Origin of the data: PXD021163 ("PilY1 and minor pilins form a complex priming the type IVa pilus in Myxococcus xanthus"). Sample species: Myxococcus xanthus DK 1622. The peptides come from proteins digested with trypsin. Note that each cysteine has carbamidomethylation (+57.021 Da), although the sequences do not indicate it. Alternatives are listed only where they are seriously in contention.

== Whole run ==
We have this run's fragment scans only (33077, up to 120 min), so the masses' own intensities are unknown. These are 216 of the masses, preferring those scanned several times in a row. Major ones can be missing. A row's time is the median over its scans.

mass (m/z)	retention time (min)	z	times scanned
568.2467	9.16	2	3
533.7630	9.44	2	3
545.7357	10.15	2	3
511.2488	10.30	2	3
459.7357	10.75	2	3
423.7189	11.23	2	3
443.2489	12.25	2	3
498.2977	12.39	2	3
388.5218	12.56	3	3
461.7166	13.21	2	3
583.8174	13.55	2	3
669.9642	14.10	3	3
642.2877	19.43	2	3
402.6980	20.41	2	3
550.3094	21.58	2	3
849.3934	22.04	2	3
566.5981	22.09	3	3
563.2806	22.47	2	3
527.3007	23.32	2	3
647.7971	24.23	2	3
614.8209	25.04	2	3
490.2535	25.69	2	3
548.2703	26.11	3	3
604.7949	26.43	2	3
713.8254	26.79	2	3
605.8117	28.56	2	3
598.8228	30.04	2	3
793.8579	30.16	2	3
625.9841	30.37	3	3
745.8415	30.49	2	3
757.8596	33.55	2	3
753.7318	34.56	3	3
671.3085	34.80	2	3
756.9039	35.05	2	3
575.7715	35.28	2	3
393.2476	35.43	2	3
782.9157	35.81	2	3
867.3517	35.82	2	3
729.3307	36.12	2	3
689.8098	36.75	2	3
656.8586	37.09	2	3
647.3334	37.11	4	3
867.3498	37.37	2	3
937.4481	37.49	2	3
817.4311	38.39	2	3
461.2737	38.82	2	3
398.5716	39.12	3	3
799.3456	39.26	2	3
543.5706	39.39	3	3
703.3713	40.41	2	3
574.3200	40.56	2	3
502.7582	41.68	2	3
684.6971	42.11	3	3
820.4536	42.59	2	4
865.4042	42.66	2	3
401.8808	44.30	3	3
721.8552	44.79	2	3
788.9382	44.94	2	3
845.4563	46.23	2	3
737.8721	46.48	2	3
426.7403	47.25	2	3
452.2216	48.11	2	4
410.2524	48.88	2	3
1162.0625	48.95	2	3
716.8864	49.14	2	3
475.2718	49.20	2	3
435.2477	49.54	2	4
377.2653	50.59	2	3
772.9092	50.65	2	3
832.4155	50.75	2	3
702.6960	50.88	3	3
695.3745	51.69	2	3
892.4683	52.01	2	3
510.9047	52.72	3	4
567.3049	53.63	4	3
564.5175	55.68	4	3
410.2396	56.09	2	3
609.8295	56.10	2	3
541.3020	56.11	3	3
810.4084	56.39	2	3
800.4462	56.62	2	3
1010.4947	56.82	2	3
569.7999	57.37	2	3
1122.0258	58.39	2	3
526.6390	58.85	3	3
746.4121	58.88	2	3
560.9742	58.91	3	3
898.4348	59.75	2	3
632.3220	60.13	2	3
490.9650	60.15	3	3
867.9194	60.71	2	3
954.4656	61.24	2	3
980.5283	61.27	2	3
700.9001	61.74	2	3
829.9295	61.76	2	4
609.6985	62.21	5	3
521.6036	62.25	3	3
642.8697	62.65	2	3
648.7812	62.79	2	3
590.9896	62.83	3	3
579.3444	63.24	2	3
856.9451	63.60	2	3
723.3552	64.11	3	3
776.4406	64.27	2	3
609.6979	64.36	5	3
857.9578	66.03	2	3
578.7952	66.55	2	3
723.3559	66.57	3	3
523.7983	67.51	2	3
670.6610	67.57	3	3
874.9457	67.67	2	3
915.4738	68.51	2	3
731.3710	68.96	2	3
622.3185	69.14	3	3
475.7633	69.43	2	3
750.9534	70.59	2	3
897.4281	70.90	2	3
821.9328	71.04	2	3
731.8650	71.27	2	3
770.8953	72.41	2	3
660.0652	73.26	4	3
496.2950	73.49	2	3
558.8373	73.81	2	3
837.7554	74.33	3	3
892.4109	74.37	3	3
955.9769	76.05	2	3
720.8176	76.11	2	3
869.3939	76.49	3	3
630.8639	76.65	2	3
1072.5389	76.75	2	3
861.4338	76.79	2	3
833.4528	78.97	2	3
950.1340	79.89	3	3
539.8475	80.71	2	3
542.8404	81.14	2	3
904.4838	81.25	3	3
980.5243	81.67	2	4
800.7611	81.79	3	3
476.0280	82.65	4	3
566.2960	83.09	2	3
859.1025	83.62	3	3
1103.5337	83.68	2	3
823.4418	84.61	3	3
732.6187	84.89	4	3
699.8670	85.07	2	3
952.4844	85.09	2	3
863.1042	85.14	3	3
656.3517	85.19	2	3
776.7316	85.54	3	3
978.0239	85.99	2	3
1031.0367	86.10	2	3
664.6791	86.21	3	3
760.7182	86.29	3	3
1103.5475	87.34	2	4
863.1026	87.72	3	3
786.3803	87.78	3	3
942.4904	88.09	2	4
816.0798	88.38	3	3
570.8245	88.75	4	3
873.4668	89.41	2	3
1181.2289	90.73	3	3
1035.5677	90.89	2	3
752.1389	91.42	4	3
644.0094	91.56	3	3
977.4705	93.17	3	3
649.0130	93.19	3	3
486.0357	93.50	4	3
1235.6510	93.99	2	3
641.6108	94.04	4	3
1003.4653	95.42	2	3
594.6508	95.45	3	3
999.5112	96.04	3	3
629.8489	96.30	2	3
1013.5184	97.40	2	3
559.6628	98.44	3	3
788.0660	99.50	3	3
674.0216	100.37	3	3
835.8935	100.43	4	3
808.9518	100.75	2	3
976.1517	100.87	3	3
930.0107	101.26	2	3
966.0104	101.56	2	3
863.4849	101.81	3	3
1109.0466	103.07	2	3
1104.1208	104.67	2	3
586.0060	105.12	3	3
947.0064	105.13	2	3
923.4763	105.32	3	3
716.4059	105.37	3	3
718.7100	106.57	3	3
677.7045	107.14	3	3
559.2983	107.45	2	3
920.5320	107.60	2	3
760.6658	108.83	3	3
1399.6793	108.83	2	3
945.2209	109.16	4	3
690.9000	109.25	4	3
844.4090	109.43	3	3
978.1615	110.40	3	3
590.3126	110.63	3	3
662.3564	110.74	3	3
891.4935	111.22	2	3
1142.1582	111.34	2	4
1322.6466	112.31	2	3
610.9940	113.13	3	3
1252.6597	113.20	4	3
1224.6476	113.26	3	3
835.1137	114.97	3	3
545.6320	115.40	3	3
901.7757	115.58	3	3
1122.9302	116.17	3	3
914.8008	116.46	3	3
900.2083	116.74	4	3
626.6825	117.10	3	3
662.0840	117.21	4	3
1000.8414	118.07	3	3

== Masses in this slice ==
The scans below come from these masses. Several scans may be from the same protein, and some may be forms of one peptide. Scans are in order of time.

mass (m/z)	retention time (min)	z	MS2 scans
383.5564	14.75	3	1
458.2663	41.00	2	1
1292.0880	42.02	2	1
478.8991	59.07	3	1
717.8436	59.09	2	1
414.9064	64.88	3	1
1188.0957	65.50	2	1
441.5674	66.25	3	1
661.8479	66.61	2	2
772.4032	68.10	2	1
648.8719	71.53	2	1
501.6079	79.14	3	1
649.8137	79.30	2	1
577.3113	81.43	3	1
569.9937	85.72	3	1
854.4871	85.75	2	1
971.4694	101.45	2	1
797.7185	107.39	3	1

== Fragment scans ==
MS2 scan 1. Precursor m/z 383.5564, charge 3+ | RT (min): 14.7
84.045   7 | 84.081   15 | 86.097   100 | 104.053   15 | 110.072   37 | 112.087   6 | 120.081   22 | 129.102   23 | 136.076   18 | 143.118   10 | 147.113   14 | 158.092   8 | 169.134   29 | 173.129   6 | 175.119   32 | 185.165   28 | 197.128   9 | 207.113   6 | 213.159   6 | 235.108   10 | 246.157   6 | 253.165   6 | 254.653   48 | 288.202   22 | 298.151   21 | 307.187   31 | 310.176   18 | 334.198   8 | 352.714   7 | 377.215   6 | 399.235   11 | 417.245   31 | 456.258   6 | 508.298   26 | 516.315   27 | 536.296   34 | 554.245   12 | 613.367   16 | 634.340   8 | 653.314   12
Labelled peaks:
  175.119 y1 +R
  288.202 y2 +L
  417.245 y3 +E
  516.315 y4 +V
  613.367 y5 +P
  307.187 y5^2+
  399.235 b3 +IRE
  536.296 b4 +H
  158.092 y1-NH3
  253.165 b2-NH3
  508.298 a4
  169.134 int(PV-CO)
  197.128 int(PV)
  84.045 imm(E-H2O)
  86.097 imm(L/I)
  110.072 imm(H)
  112.087 imm(R-NH3)
Sequence: IREHPVELR [99%]
Source protein: Lipoprotein (MXAN_2563, Q1D991)

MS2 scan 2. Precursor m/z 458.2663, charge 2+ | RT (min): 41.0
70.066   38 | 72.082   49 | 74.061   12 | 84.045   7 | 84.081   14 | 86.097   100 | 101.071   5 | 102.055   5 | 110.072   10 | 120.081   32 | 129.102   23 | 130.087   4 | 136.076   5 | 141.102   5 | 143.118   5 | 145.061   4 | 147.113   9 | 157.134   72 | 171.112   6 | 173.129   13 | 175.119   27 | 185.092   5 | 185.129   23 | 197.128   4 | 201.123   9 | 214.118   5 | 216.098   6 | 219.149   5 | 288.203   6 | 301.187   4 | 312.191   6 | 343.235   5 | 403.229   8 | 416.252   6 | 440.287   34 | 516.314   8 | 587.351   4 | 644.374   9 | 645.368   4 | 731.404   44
Labelled peaks:
  175.119 y1 +R
  403.229 y3 +LD
  516.314 y4 +L
  587.351 y5 +A
  644.374 y6 +G
  731.404 y7 +S
  185.129 b2 +AL
  157.134 a2
  145.061 int(SG)
  173.129 int(LS-CO)
  201.123 int(LS)
  216.098 int(SGA)
  86.097 imm(L/I)
Sequence: ALSGALLDR [99%]
Source protein: Lipoprotein (MXAN_2563, Q1D991)

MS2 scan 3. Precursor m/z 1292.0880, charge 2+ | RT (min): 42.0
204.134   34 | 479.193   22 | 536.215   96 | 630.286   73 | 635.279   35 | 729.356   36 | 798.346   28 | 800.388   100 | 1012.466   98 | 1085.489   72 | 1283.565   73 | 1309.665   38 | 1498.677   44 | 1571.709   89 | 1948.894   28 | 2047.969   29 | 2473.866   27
Labelled peaks:
  204.134 y2 +GK
  479.193 y4 +CD
  536.215 y5 +G
  635.279 y6 +V
  798.346 y7 +Y
  1085.489 y10 +SVT
  1571.709 y16
  630.286 b5
  729.356 b6 +V
  800.388 b7 +A
  1012.466 b9 +PD
  1498.677 b15
  1948.894 b19
  2047.969 b20 +V
  1283.565 p-NH3^2+
Sequence: RQETDVAPDGSGAVDSVTYVGCDGK [90%]
Source protein: Lipoprotein (MXAN_4387, Q1D463)

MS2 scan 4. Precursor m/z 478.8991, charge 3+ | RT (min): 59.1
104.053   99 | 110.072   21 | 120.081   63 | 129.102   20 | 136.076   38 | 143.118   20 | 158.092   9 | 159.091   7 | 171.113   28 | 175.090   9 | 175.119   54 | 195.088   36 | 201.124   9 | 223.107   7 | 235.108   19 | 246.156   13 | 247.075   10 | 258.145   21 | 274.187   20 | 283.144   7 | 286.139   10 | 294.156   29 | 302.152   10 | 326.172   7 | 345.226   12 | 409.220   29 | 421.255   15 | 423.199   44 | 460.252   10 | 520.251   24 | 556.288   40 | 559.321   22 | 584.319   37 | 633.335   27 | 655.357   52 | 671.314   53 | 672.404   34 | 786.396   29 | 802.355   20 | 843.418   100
Labelled peaks:
  175.119 y1 +R
  246.156 y2 +A
  409.220 y3 +Y
  556.288 y4 +F
  671.314 y5 +D
  802.355 y6 +M
  195.088 b2 +GH
  294.156 b3 +V
  423.199 b4 +E
  520.251 b5 +P
  633.335 b6 +L
  158.092 y1-NH3
  235.108 int(YA)
  247.075 int(MD)
  326.172 int(VEP)
  104.053 imm(M)
  110.072 imm(H)
  120.081 imm(F)
  136.076 imm(Y)
Sequence: GHVEPLMDFYAR [99%]
Source protein: Lipoprotein (MXAN_2563, Q1D991)
Probably co-isolated: IGMAYFVR, charge 2, m/z 478.76; its peaks: b2 171.113, y2 274.187, b3 302.152, y3 421.255, y4 584.319, y5 655.357, y6 786.396, y7 843.418

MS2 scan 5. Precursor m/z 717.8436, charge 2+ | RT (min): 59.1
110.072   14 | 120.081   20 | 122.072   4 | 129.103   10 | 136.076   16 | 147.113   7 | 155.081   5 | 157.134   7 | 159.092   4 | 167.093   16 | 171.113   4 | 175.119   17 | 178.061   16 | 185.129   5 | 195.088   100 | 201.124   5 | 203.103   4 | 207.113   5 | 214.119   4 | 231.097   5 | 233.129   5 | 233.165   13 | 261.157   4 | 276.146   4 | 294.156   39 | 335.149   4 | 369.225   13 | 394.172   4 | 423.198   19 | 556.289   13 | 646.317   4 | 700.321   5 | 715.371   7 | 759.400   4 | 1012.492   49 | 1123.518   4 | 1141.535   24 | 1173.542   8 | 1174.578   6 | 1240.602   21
Same neutral mass as scan 4, at another charge and at about the same time. The peaks in common include that scan's b2, b3, b4, y1 and y4.
Labelled peaks:
  175.119 y1 +R
  556.289 y4 +FYA
  1012.492 y8
  1141.535 y9 +E
  1240.602 y10 +V
  195.088 b2 +GH
  294.156 b3 +V
  423.198 b4 +E
  1123.518 y9-H2O
  276.146 b3-H2O
  167.093 a2
  110.072 imm(H)
  120.081 imm(F)
  136.076 imm(Y)
Sequence: GHVEPLMDFYAR [90%]
Source protein: Lipoprotein (MXAN_2563, Q1D991)

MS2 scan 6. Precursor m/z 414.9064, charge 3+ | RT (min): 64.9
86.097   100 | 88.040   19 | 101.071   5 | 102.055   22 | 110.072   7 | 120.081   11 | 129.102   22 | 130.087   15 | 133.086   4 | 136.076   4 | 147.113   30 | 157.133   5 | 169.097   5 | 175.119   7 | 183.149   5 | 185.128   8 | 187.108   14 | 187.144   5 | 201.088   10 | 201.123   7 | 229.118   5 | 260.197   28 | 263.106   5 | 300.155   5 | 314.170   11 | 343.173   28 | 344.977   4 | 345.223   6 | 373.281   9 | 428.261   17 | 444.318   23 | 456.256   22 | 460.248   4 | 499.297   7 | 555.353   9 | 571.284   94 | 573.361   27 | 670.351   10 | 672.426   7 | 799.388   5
Labelled peaks:
  147.113 y1 +K
  260.197 y2 +L
  373.281 y3 +L
  187.144 y3^2+
  444.318 y4 +A
  573.361 y5 +E
  672.426 y6 +V
  343.173 b3 +REG
  456.256 b4 +L
  571.284 b5 +D
  670.351 b6 +V
  799.388 b7 +E
  129.102 y1-H2O
  130.087 y1-NH3
  555.353 y5-H2O
  428.261 a4
  157.133 int(AL-CO)
  185.128 int(AL)
  201.088 int(EA)
  201.123 int(LD-CO)
  229.118 int(LD)
  300.155 int(EGL)
  314.170 int(EAL)
  86.097 imm(L/I)
  88.040 imm(D)
  102.055 imm(E)
Sequence: REGLDVEALLK [99%]
Source protein: Lipoprotein (MXAN_2563, Q1D991)

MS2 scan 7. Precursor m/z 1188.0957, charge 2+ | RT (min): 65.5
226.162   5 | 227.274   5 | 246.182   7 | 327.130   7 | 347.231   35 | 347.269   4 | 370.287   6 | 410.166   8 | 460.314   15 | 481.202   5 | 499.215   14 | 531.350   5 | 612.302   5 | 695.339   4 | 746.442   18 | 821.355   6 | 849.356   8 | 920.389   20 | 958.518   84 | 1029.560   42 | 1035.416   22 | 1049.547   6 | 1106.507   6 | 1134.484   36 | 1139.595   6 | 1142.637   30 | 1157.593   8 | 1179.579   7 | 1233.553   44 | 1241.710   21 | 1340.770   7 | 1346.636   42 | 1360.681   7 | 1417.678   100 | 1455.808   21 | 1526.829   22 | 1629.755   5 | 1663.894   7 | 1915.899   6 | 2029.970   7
Labelled peaks:
  246.182 y2 +VK
  347.231 y3 +T
  460.314 y4 +I
  531.350 y5 +A
  746.442 y7 +NT
  958.518 y9 +PD
  1029.560 y10 +A
  1142.637 y11 +L
  1241.710 y12 +V
  1340.770 y13 +V
  1455.808 y14 +D
  1526.829 y15 +A
  1663.894 y16 +H
  849.356 b7
  920.389 b8 +A
  1035.416 b9 +D
  1134.484 b10 +V
  1233.553 b11 +V
  1346.636 b12 +L
  1417.678 b13 +A
  1629.755 b15 +PD
  1915.899 b18 +NTA
  821.355 a7
  1179.579 p-NH3^2+
  327.130 int(PDN)
  499.215 int(PDNTA)
  612.302 int(PDNTAI)
Sequence: YDFQGTHADVVLAPDNTAITVK [99%]
Source protein: Nucleotide-binding protein MXAN_1478 (MXAN_1478, Q1DC88)

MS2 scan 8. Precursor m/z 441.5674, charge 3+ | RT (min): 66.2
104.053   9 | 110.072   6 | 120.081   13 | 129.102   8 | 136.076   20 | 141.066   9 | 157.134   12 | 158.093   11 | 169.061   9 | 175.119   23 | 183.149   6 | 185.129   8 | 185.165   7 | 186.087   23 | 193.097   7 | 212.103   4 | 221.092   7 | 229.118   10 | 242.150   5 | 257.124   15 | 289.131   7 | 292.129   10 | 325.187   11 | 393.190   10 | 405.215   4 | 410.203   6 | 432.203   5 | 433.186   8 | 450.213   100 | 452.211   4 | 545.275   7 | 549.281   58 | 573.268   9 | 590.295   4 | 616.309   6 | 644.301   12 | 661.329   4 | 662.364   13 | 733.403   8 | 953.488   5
Labelled peaks:
  175.119 y1 +R
  393.190 y3 +SM
  450.213 y4 +G
  549.281 y5 +V
  662.364 y6 +L
  733.403 y7 +A
  953.488 y9 +GY
  186.087 b2 +AN
  257.124 b3 +A
  590.295 b6 +LGY
  661.329 b7 +A
  289.131 y2-NH3
  432.203 y4-H2O
  433.186 y4-NH3
  169.061 b2-NH3
  410.203 b5-NH3
  573.268 b6-NH3
  644.301 b7-NH3
  158.093 a2
  157.134 int(AL-CO)
  185.129 int(AL)
  193.097 int(GY-CO)
  221.092 int(GY)
  242.150 int(ALG)
  292.129 int(GYA)
  405.215 int(ALGY)
  104.053 imm(M)
  136.076 imm(Y)
Sequence: ANALGYALVGSMR [99%]
Source protein: MotA/TolQ/ExbB proton channel family protein (MXAN_6483, Q1CYB8)

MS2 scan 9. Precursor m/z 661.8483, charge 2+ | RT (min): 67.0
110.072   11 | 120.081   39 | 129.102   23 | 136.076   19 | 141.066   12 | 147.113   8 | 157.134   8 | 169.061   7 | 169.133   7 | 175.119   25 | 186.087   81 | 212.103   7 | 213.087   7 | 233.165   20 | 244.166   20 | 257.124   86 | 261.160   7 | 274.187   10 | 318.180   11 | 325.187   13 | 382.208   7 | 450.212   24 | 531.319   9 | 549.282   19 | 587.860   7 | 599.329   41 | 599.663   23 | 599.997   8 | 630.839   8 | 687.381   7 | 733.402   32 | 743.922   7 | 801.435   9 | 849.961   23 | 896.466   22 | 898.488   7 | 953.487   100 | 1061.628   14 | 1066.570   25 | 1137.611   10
The same neutral mass as scan 8, at another charge. Recurring here: scan 8's b2, b3, y1, y4, y5, y7 and y9.
Labelled peaks:
  175.119 y1 +R
  450.212 y4 +GSM
  549.282 y5 +V
  733.402 y7 +AL
  896.466 y8 +Y
  953.487 y9 +G
  1066.570 y10 +L
  1137.611 y11 +A
  186.087 b2 +AN
  257.124 b3 +A
  169.061 b2-NH3
  136.076 imm(Y)
Sequence: ANALGYALVGSMR [99%]
Source protein: MotA/TolQ/ExbB proton channel family protein (MXAN_6483, Q1CYB8)

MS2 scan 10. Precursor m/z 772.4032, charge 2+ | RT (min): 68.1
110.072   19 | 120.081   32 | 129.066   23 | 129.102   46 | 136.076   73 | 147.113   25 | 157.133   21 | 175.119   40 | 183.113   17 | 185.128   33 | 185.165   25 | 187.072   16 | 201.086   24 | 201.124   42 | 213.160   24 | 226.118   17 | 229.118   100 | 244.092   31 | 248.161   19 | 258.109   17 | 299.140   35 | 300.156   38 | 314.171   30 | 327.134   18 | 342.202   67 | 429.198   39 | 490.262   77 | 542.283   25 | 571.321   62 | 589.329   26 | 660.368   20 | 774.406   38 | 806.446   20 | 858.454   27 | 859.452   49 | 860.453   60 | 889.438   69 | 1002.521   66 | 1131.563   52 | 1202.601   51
Labelled peaks:
  147.113 y1 +K
  248.161 y2 +T
  490.262 y4 +NQ
  589.329 y5 +V
  660.368 y6 +A
  774.406 y7 +N
  889.438 y8 +D
  1002.521 y9 +L
  1131.563 y10 +E
  1202.601 y11 +A
  229.118 b2 +ID
  342.202 b3 +L
  542.283 b5 +AE
  129.102 y1-H2O
  571.321 y5-H2O
  201.124 a2
  157.133 int(LA-CO)
  185.128 int(LA)
  201.086 int(AE)
  300.156 int(DLA)
  314.171 int(LAE)
  429.198 int(DLAE)
Sequence: IDLAELDNAVNQTK [99%]
Source protein: Nucleotide-binding protein MXAN_1478 (MXAN_1478, Q1DC88)

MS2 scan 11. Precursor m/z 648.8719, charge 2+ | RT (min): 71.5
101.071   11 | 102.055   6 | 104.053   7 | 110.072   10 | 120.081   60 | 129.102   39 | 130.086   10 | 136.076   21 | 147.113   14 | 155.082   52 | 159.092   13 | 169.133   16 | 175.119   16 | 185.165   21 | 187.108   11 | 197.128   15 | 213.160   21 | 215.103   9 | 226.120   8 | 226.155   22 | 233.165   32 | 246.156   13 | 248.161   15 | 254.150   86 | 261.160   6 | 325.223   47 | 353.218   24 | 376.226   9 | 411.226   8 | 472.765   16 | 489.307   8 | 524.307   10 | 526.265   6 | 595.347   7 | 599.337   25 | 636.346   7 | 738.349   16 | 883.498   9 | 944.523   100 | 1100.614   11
Labelled peaks:
  147.113 y1 +K
  248.161 y2 +T
  489.307 y5 +LGA
  944.523 y9
  472.765 y9^2+
  1100.614 y11 +GV
  599.337 y12^2+ +P
  197.128 b2 +VP
  254.150 b3 +G
  353.218 b4 +V
  129.102 y1-H2O
  130.086 y1-NH3
  169.133 a2
  226.155 a3
  325.223 a4
  155.082 int(PG)
  104.053 imm(M)
Sequence: VPGVPNMLLGATK [99%]
Source protein: Lipoprotein (MXAN_2563, Q1D991)

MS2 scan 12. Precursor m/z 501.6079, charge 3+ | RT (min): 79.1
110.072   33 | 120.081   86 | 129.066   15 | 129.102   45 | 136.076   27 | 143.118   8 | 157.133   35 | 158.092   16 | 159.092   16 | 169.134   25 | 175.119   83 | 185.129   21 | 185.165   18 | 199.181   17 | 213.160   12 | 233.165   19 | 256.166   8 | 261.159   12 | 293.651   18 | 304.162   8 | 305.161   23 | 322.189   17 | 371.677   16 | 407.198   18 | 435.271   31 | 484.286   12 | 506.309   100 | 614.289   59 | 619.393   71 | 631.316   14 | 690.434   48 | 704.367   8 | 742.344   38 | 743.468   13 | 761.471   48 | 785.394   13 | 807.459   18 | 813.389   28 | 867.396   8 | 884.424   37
Labelled peaks:
  175.119 y1 +R
  322.189 y2 +F
  435.271 y3 +L
  506.309 y4 +A
  619.393 y5 +I
  690.434 y6 +A
  761.471 y7 +A
  614.289 b5
  742.344 b6 +Q
  371.677 b6^2+
  813.389 b7 +A
  407.198 b7^2+
  884.424 b8 +A
  158.092 y1-NH3
  305.161 y2-NH3
  867.396 b8-NH3
  785.394 a7
  157.133 int(AI-CO)
  185.129 int(AI)
  233.165 int(LF-CO)
  256.166 int(AAI)
  261.159 int(LF)
  120.081 imm(F)
Sequence: NRDDLQAAIALFR [99%]
Source protein: Nucleotide-binding protein MXAN_1478 (MXAN_1478, Q1DC88)

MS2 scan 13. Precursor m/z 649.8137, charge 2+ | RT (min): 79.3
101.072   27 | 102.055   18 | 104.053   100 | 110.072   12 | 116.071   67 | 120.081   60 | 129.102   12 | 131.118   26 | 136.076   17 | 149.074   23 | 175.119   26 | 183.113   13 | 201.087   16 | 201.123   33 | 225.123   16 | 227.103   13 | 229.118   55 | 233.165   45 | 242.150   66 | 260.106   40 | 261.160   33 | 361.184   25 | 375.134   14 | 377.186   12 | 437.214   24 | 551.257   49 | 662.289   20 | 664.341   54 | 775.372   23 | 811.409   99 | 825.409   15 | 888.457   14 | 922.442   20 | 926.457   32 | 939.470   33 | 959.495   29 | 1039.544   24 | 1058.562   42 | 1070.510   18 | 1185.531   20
Labelled peaks:
  437.214 y3 +FRD
  551.257 y4 +N
  664.341 y5 +I
  811.409 y6 +F
  939.470 y7 +Q
  1070.510 y8 +M
  1185.531 y9 +D
  229.118 b2 +LD
  922.442 y7-NH3
  201.123 a2
  233.165 int(FI-CO)
  260.106 int(MQ)
  261.160 int(FI)
  375.134 int(DMQ)
  101.072 imm(Q)
  104.053 imm(M)
  120.081 imm(F)
Sequence: LDMQFINFRD [99%]
Source protein: Nucleotide-binding protein MXAN_1478 (MXAN_1478, Q1DC88)

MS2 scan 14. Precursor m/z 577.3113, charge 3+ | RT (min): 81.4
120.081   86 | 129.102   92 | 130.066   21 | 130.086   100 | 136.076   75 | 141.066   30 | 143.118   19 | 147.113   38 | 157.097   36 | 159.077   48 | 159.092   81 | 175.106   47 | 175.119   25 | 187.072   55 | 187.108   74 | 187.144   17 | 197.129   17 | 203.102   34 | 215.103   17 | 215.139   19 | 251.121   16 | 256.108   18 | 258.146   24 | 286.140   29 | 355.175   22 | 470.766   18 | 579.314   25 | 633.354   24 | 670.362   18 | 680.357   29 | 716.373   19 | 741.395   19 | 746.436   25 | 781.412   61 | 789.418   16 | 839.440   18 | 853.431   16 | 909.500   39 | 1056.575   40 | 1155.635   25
Labelled peaks:
  147.113 y1 +K
  633.354 y5
  746.436 y6 +L
  909.500 y7 +Y
  1056.575 y8 +F
  1155.635 y9 +V
  203.102 b2 +TT
  129.102 y1-H2O
  130.086 y1-NH3
  175.106 a2
  187.108 int(SV)
  120.081 imm(F)
  136.076 imm(Y)
  159.092 imm(W)
Sequence: TTWSVVFYLEQTKK [99%]
Source protein: Lipoprotein (MXAN_4387, Q1D463)
Probably co-isolated: GEVMFAASGVTTGDFLK, charge 3, m/z 577.29; its peaks: b2 187.072, b3 286.140, y5 579.314, y6 680.357, y7 781.412

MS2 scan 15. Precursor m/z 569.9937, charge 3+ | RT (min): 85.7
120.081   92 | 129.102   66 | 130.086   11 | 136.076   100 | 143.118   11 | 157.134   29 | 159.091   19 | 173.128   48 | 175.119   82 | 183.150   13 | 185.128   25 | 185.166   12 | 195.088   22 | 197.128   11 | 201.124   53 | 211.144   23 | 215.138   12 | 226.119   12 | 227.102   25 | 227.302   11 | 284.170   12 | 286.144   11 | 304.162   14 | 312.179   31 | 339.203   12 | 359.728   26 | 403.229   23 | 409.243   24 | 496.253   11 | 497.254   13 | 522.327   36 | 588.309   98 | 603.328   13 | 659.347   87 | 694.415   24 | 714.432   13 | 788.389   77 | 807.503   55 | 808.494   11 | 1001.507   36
Labelled peaks:
  175.119 y1 +R
  304.162 y2 +E
  403.229 y3 +V
  588.309 y5 +GQ
  659.347 y6 +A
  788.389 y7 +E
  211.144 b2 +IP
  409.243 b4 +PT
  522.327 b5 +L
  807.503 b8 +ITA
  286.144 y5-NH3^2+
  183.150 a2
  157.134 int(AL-CO)
  185.128 int(AL)
  197.128 int(TL-H2O)
  215.138 int(TL)
Sequence: IPPTLITALEAGQVER [99%]
Source protein: Conserved domain protein (MXAN_3085, Q1D7T5)

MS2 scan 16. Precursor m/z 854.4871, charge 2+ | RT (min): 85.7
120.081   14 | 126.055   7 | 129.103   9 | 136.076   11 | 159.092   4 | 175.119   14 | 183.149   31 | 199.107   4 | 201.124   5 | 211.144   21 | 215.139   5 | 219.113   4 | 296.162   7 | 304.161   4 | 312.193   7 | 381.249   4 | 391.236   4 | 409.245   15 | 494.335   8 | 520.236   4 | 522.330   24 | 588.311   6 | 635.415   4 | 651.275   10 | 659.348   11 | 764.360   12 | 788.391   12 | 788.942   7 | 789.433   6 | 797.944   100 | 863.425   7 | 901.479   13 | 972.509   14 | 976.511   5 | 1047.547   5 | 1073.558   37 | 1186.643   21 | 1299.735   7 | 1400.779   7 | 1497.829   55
Same neutral mass as scan 15, at another charge and at about the same time. Shared peaks include that scan's b2, b4, b5, y1, y2, y5, y6 and y7.
Labelled peaks:
  175.119 y1 +R
  304.161 y2 +E
  588.311 y5 +GQV
  659.348 y6 +A
  788.391 y7 +E
  901.479 y8 +L
  972.509 y9 +A
  1073.558 y10 +T
  1186.643 y11 +I
  1299.735 y12 +L
  1400.779 y13 +T
  1497.829 y14 +P
  797.944 y15^2+ +P
  211.144 b2 +IP
  409.245 b4 +PT
  522.330 b5 +L
  635.415 b6 +I
  788.942 y15-H2O^2+
  789.433 y15-NH3^2+
  391.236 b4-H2O
  183.149 a2
  381.249 a4
  494.335 a5
  199.107 int(PT)
  215.139 int(TL)
  296.162 int(PPT)
  312.193 int(PTL)
Sequence: IPPTLITALEAGQVER [99%]
Source protein: Conserved domain protein (MXAN_3085, Q1D7T5)

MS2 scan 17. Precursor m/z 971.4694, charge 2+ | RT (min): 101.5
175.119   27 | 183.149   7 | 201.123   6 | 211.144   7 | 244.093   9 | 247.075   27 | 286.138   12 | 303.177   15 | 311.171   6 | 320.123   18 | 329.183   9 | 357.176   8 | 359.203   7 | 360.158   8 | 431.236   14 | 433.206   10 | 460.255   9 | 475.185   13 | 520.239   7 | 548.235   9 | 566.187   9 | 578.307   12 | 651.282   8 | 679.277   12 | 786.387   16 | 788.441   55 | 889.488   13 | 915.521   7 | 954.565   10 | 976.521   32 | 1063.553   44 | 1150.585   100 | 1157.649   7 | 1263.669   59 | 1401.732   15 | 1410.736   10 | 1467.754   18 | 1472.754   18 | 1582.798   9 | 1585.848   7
Labelled peaks:
  175.119 y1 +R
  303.177 y3 +GA
  431.236 y4 +Q
  578.307 y5 +F
  788.441 y7 +PL
  889.488 y8 +T
  976.521 y9 +S
  1063.553 y10 +S
  1150.585 y11 +S
  1263.669 y12 +L
  1410.736 y13 +F
  1467.754 y14 +G
  1582.798 y15 +D
  247.075 b2 +MD
  360.158 b3 +L
  475.185 b4 +D
  679.277 b6 +GF
  651.282 a6
  183.149 int(PL-CO)
  201.123 int(LS)
  211.144 int(PL)
  286.138 int(LDG)
  320.123 int(DGF)
  433.206 int(LDGF)
Sequence: MDLDGFLSSSTPLFQGAR [99%]
Source protein: Lipoprotein (MXAN_2563, Q1D991)
Probably co-isolated: ADGLLADEELTQLLTSPR, charge 2, m/z 971.51; its peaks: b3 244.093, b4 357.176, y3 359.203, y4 460.255, y8 915.521, y10 1157.649, y13 1472.754, y14 1585.848

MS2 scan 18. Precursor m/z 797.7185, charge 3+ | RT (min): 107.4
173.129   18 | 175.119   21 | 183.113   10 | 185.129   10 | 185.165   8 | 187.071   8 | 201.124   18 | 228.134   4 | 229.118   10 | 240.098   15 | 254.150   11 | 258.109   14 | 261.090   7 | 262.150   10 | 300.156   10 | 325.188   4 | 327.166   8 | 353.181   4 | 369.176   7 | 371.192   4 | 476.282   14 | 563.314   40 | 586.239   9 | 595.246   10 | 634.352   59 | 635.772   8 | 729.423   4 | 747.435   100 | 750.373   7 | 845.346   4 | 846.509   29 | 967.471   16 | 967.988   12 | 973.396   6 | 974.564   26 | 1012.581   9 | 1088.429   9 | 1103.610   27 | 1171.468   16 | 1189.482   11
Labelled peaks:
  175.119 y1 +R
  262.150 y2 +S
  476.282 y4 +TL
  563.314 y5 +S
  634.352 y6 +A
  747.435 y7 +I
  846.509 y8 +V
  974.564 y9 +Q
  1103.610 y10 +E
  187.071 b2 +EG
  300.156 b3 +L
  371.192 b4 +A
  845.346 b8
  973.396 b10 +GA
  1088.429 b11 +D
  1189.482 b12 +T
  729.423 y7-H2O
  353.181 b4-H2O
  1171.468 b12-H2O
  173.129 int(TV-CO)
  183.113 int(TV-H2O)
  185.129 int(LA)
  201.124 int(TV)
  228.134 int(QV)
  229.118 int(VE)
  240.098 int(EQ-H2O)
  258.109 int(EQ)
Sequence: EGLACADQGADTVEQVIASTLSR [99%]
Source protein: a variant or close relative of MotA/TolQ/ExbB proton channel family protein (MXAN_6483, Q1CYB8)

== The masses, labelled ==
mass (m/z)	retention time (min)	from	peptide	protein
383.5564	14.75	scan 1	IREHPVELR	Lipoprotein (Q1D991)
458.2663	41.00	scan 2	ALSGALLDR	Lipoprotein (Q1D991)
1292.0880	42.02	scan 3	RQETDVAPDGSGAVDSVTYVGCDGK	Lipoprotein (Q1D463)
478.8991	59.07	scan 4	GHVEPLMDFYAR	Lipoprotein (Q1D991)
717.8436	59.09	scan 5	GHVEPLMDFYAR	Lipoprotein (Q1D991)
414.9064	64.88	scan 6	REGLDVEALLK	Lipoprotein (Q1D991)
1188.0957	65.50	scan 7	YDFQGTHADVVLAPDNTAITVK	MXAN_1478
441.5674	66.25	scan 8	ANALGYALVGSMR	MotA/TolQ/ExbB proton channel family protein (Q1CYB8)
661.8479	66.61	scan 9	ANALGYALVGSMR	MotA/TolQ/ExbB proton channel family protein (Q1CYB8)
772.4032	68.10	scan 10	IDLAELDNAVNQTK	MXAN_1478
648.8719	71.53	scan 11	VPGVPNMLLGATK	Lipoprotein (Q1D991)
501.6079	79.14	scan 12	NRDDLQAAIALFR	MXAN_1478
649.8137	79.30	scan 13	LDMQFINFRD	MXAN_1478
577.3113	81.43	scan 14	TTWSVVFYLEQTKK	Lipoprotein (Q1D463)
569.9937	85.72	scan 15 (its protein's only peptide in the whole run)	IPPTLITALEAGQVER	Conserved domain protein (Q1D7T5) (rests on one peptide)
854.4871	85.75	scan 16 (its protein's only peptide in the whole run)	IPPTLITALEAGQVER	Conserved domain protein (Q1D7T5) (rests on one peptide)
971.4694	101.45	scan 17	MDLDGFLSSSTPLFQGAR	Lipoprotein (Q1D991)
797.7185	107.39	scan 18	EGLACADQGADTVEQVIASTLSR	a variant or close relative of MotA/TolQ/ExbB proton channel family protein (Q1CYB8)

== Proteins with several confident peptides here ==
- Scans 1, 2, 4, 5, 6, 11 and 17: 6 peptides of Lipoprotein (MXAN_2563, Q1D991). These scans cover residues 128-139, 337-354, 403-413, 488-496 and 555-576 of its 610 residues.
- Scans 3 and 14: 2 peptides of Lipoprotein (MXAN_4387, Q1D463). These scans cover residues 99-137 of its 159 residues.
- Scans 7, 10, 12 and 13: 4 peptides of Nucleotide-binding protein MXAN_1478 (MXAN_1478, Q1DC88). These scans cover residues 10-23, 30-51, 136-148 and 156-165 of its 165 residues.
- Scans 8, 9 and 18: 2 peptides of MotA/TolQ/ExbB proton channel family protein (MXAN_6483, Q1CYB8) or of its close relatives.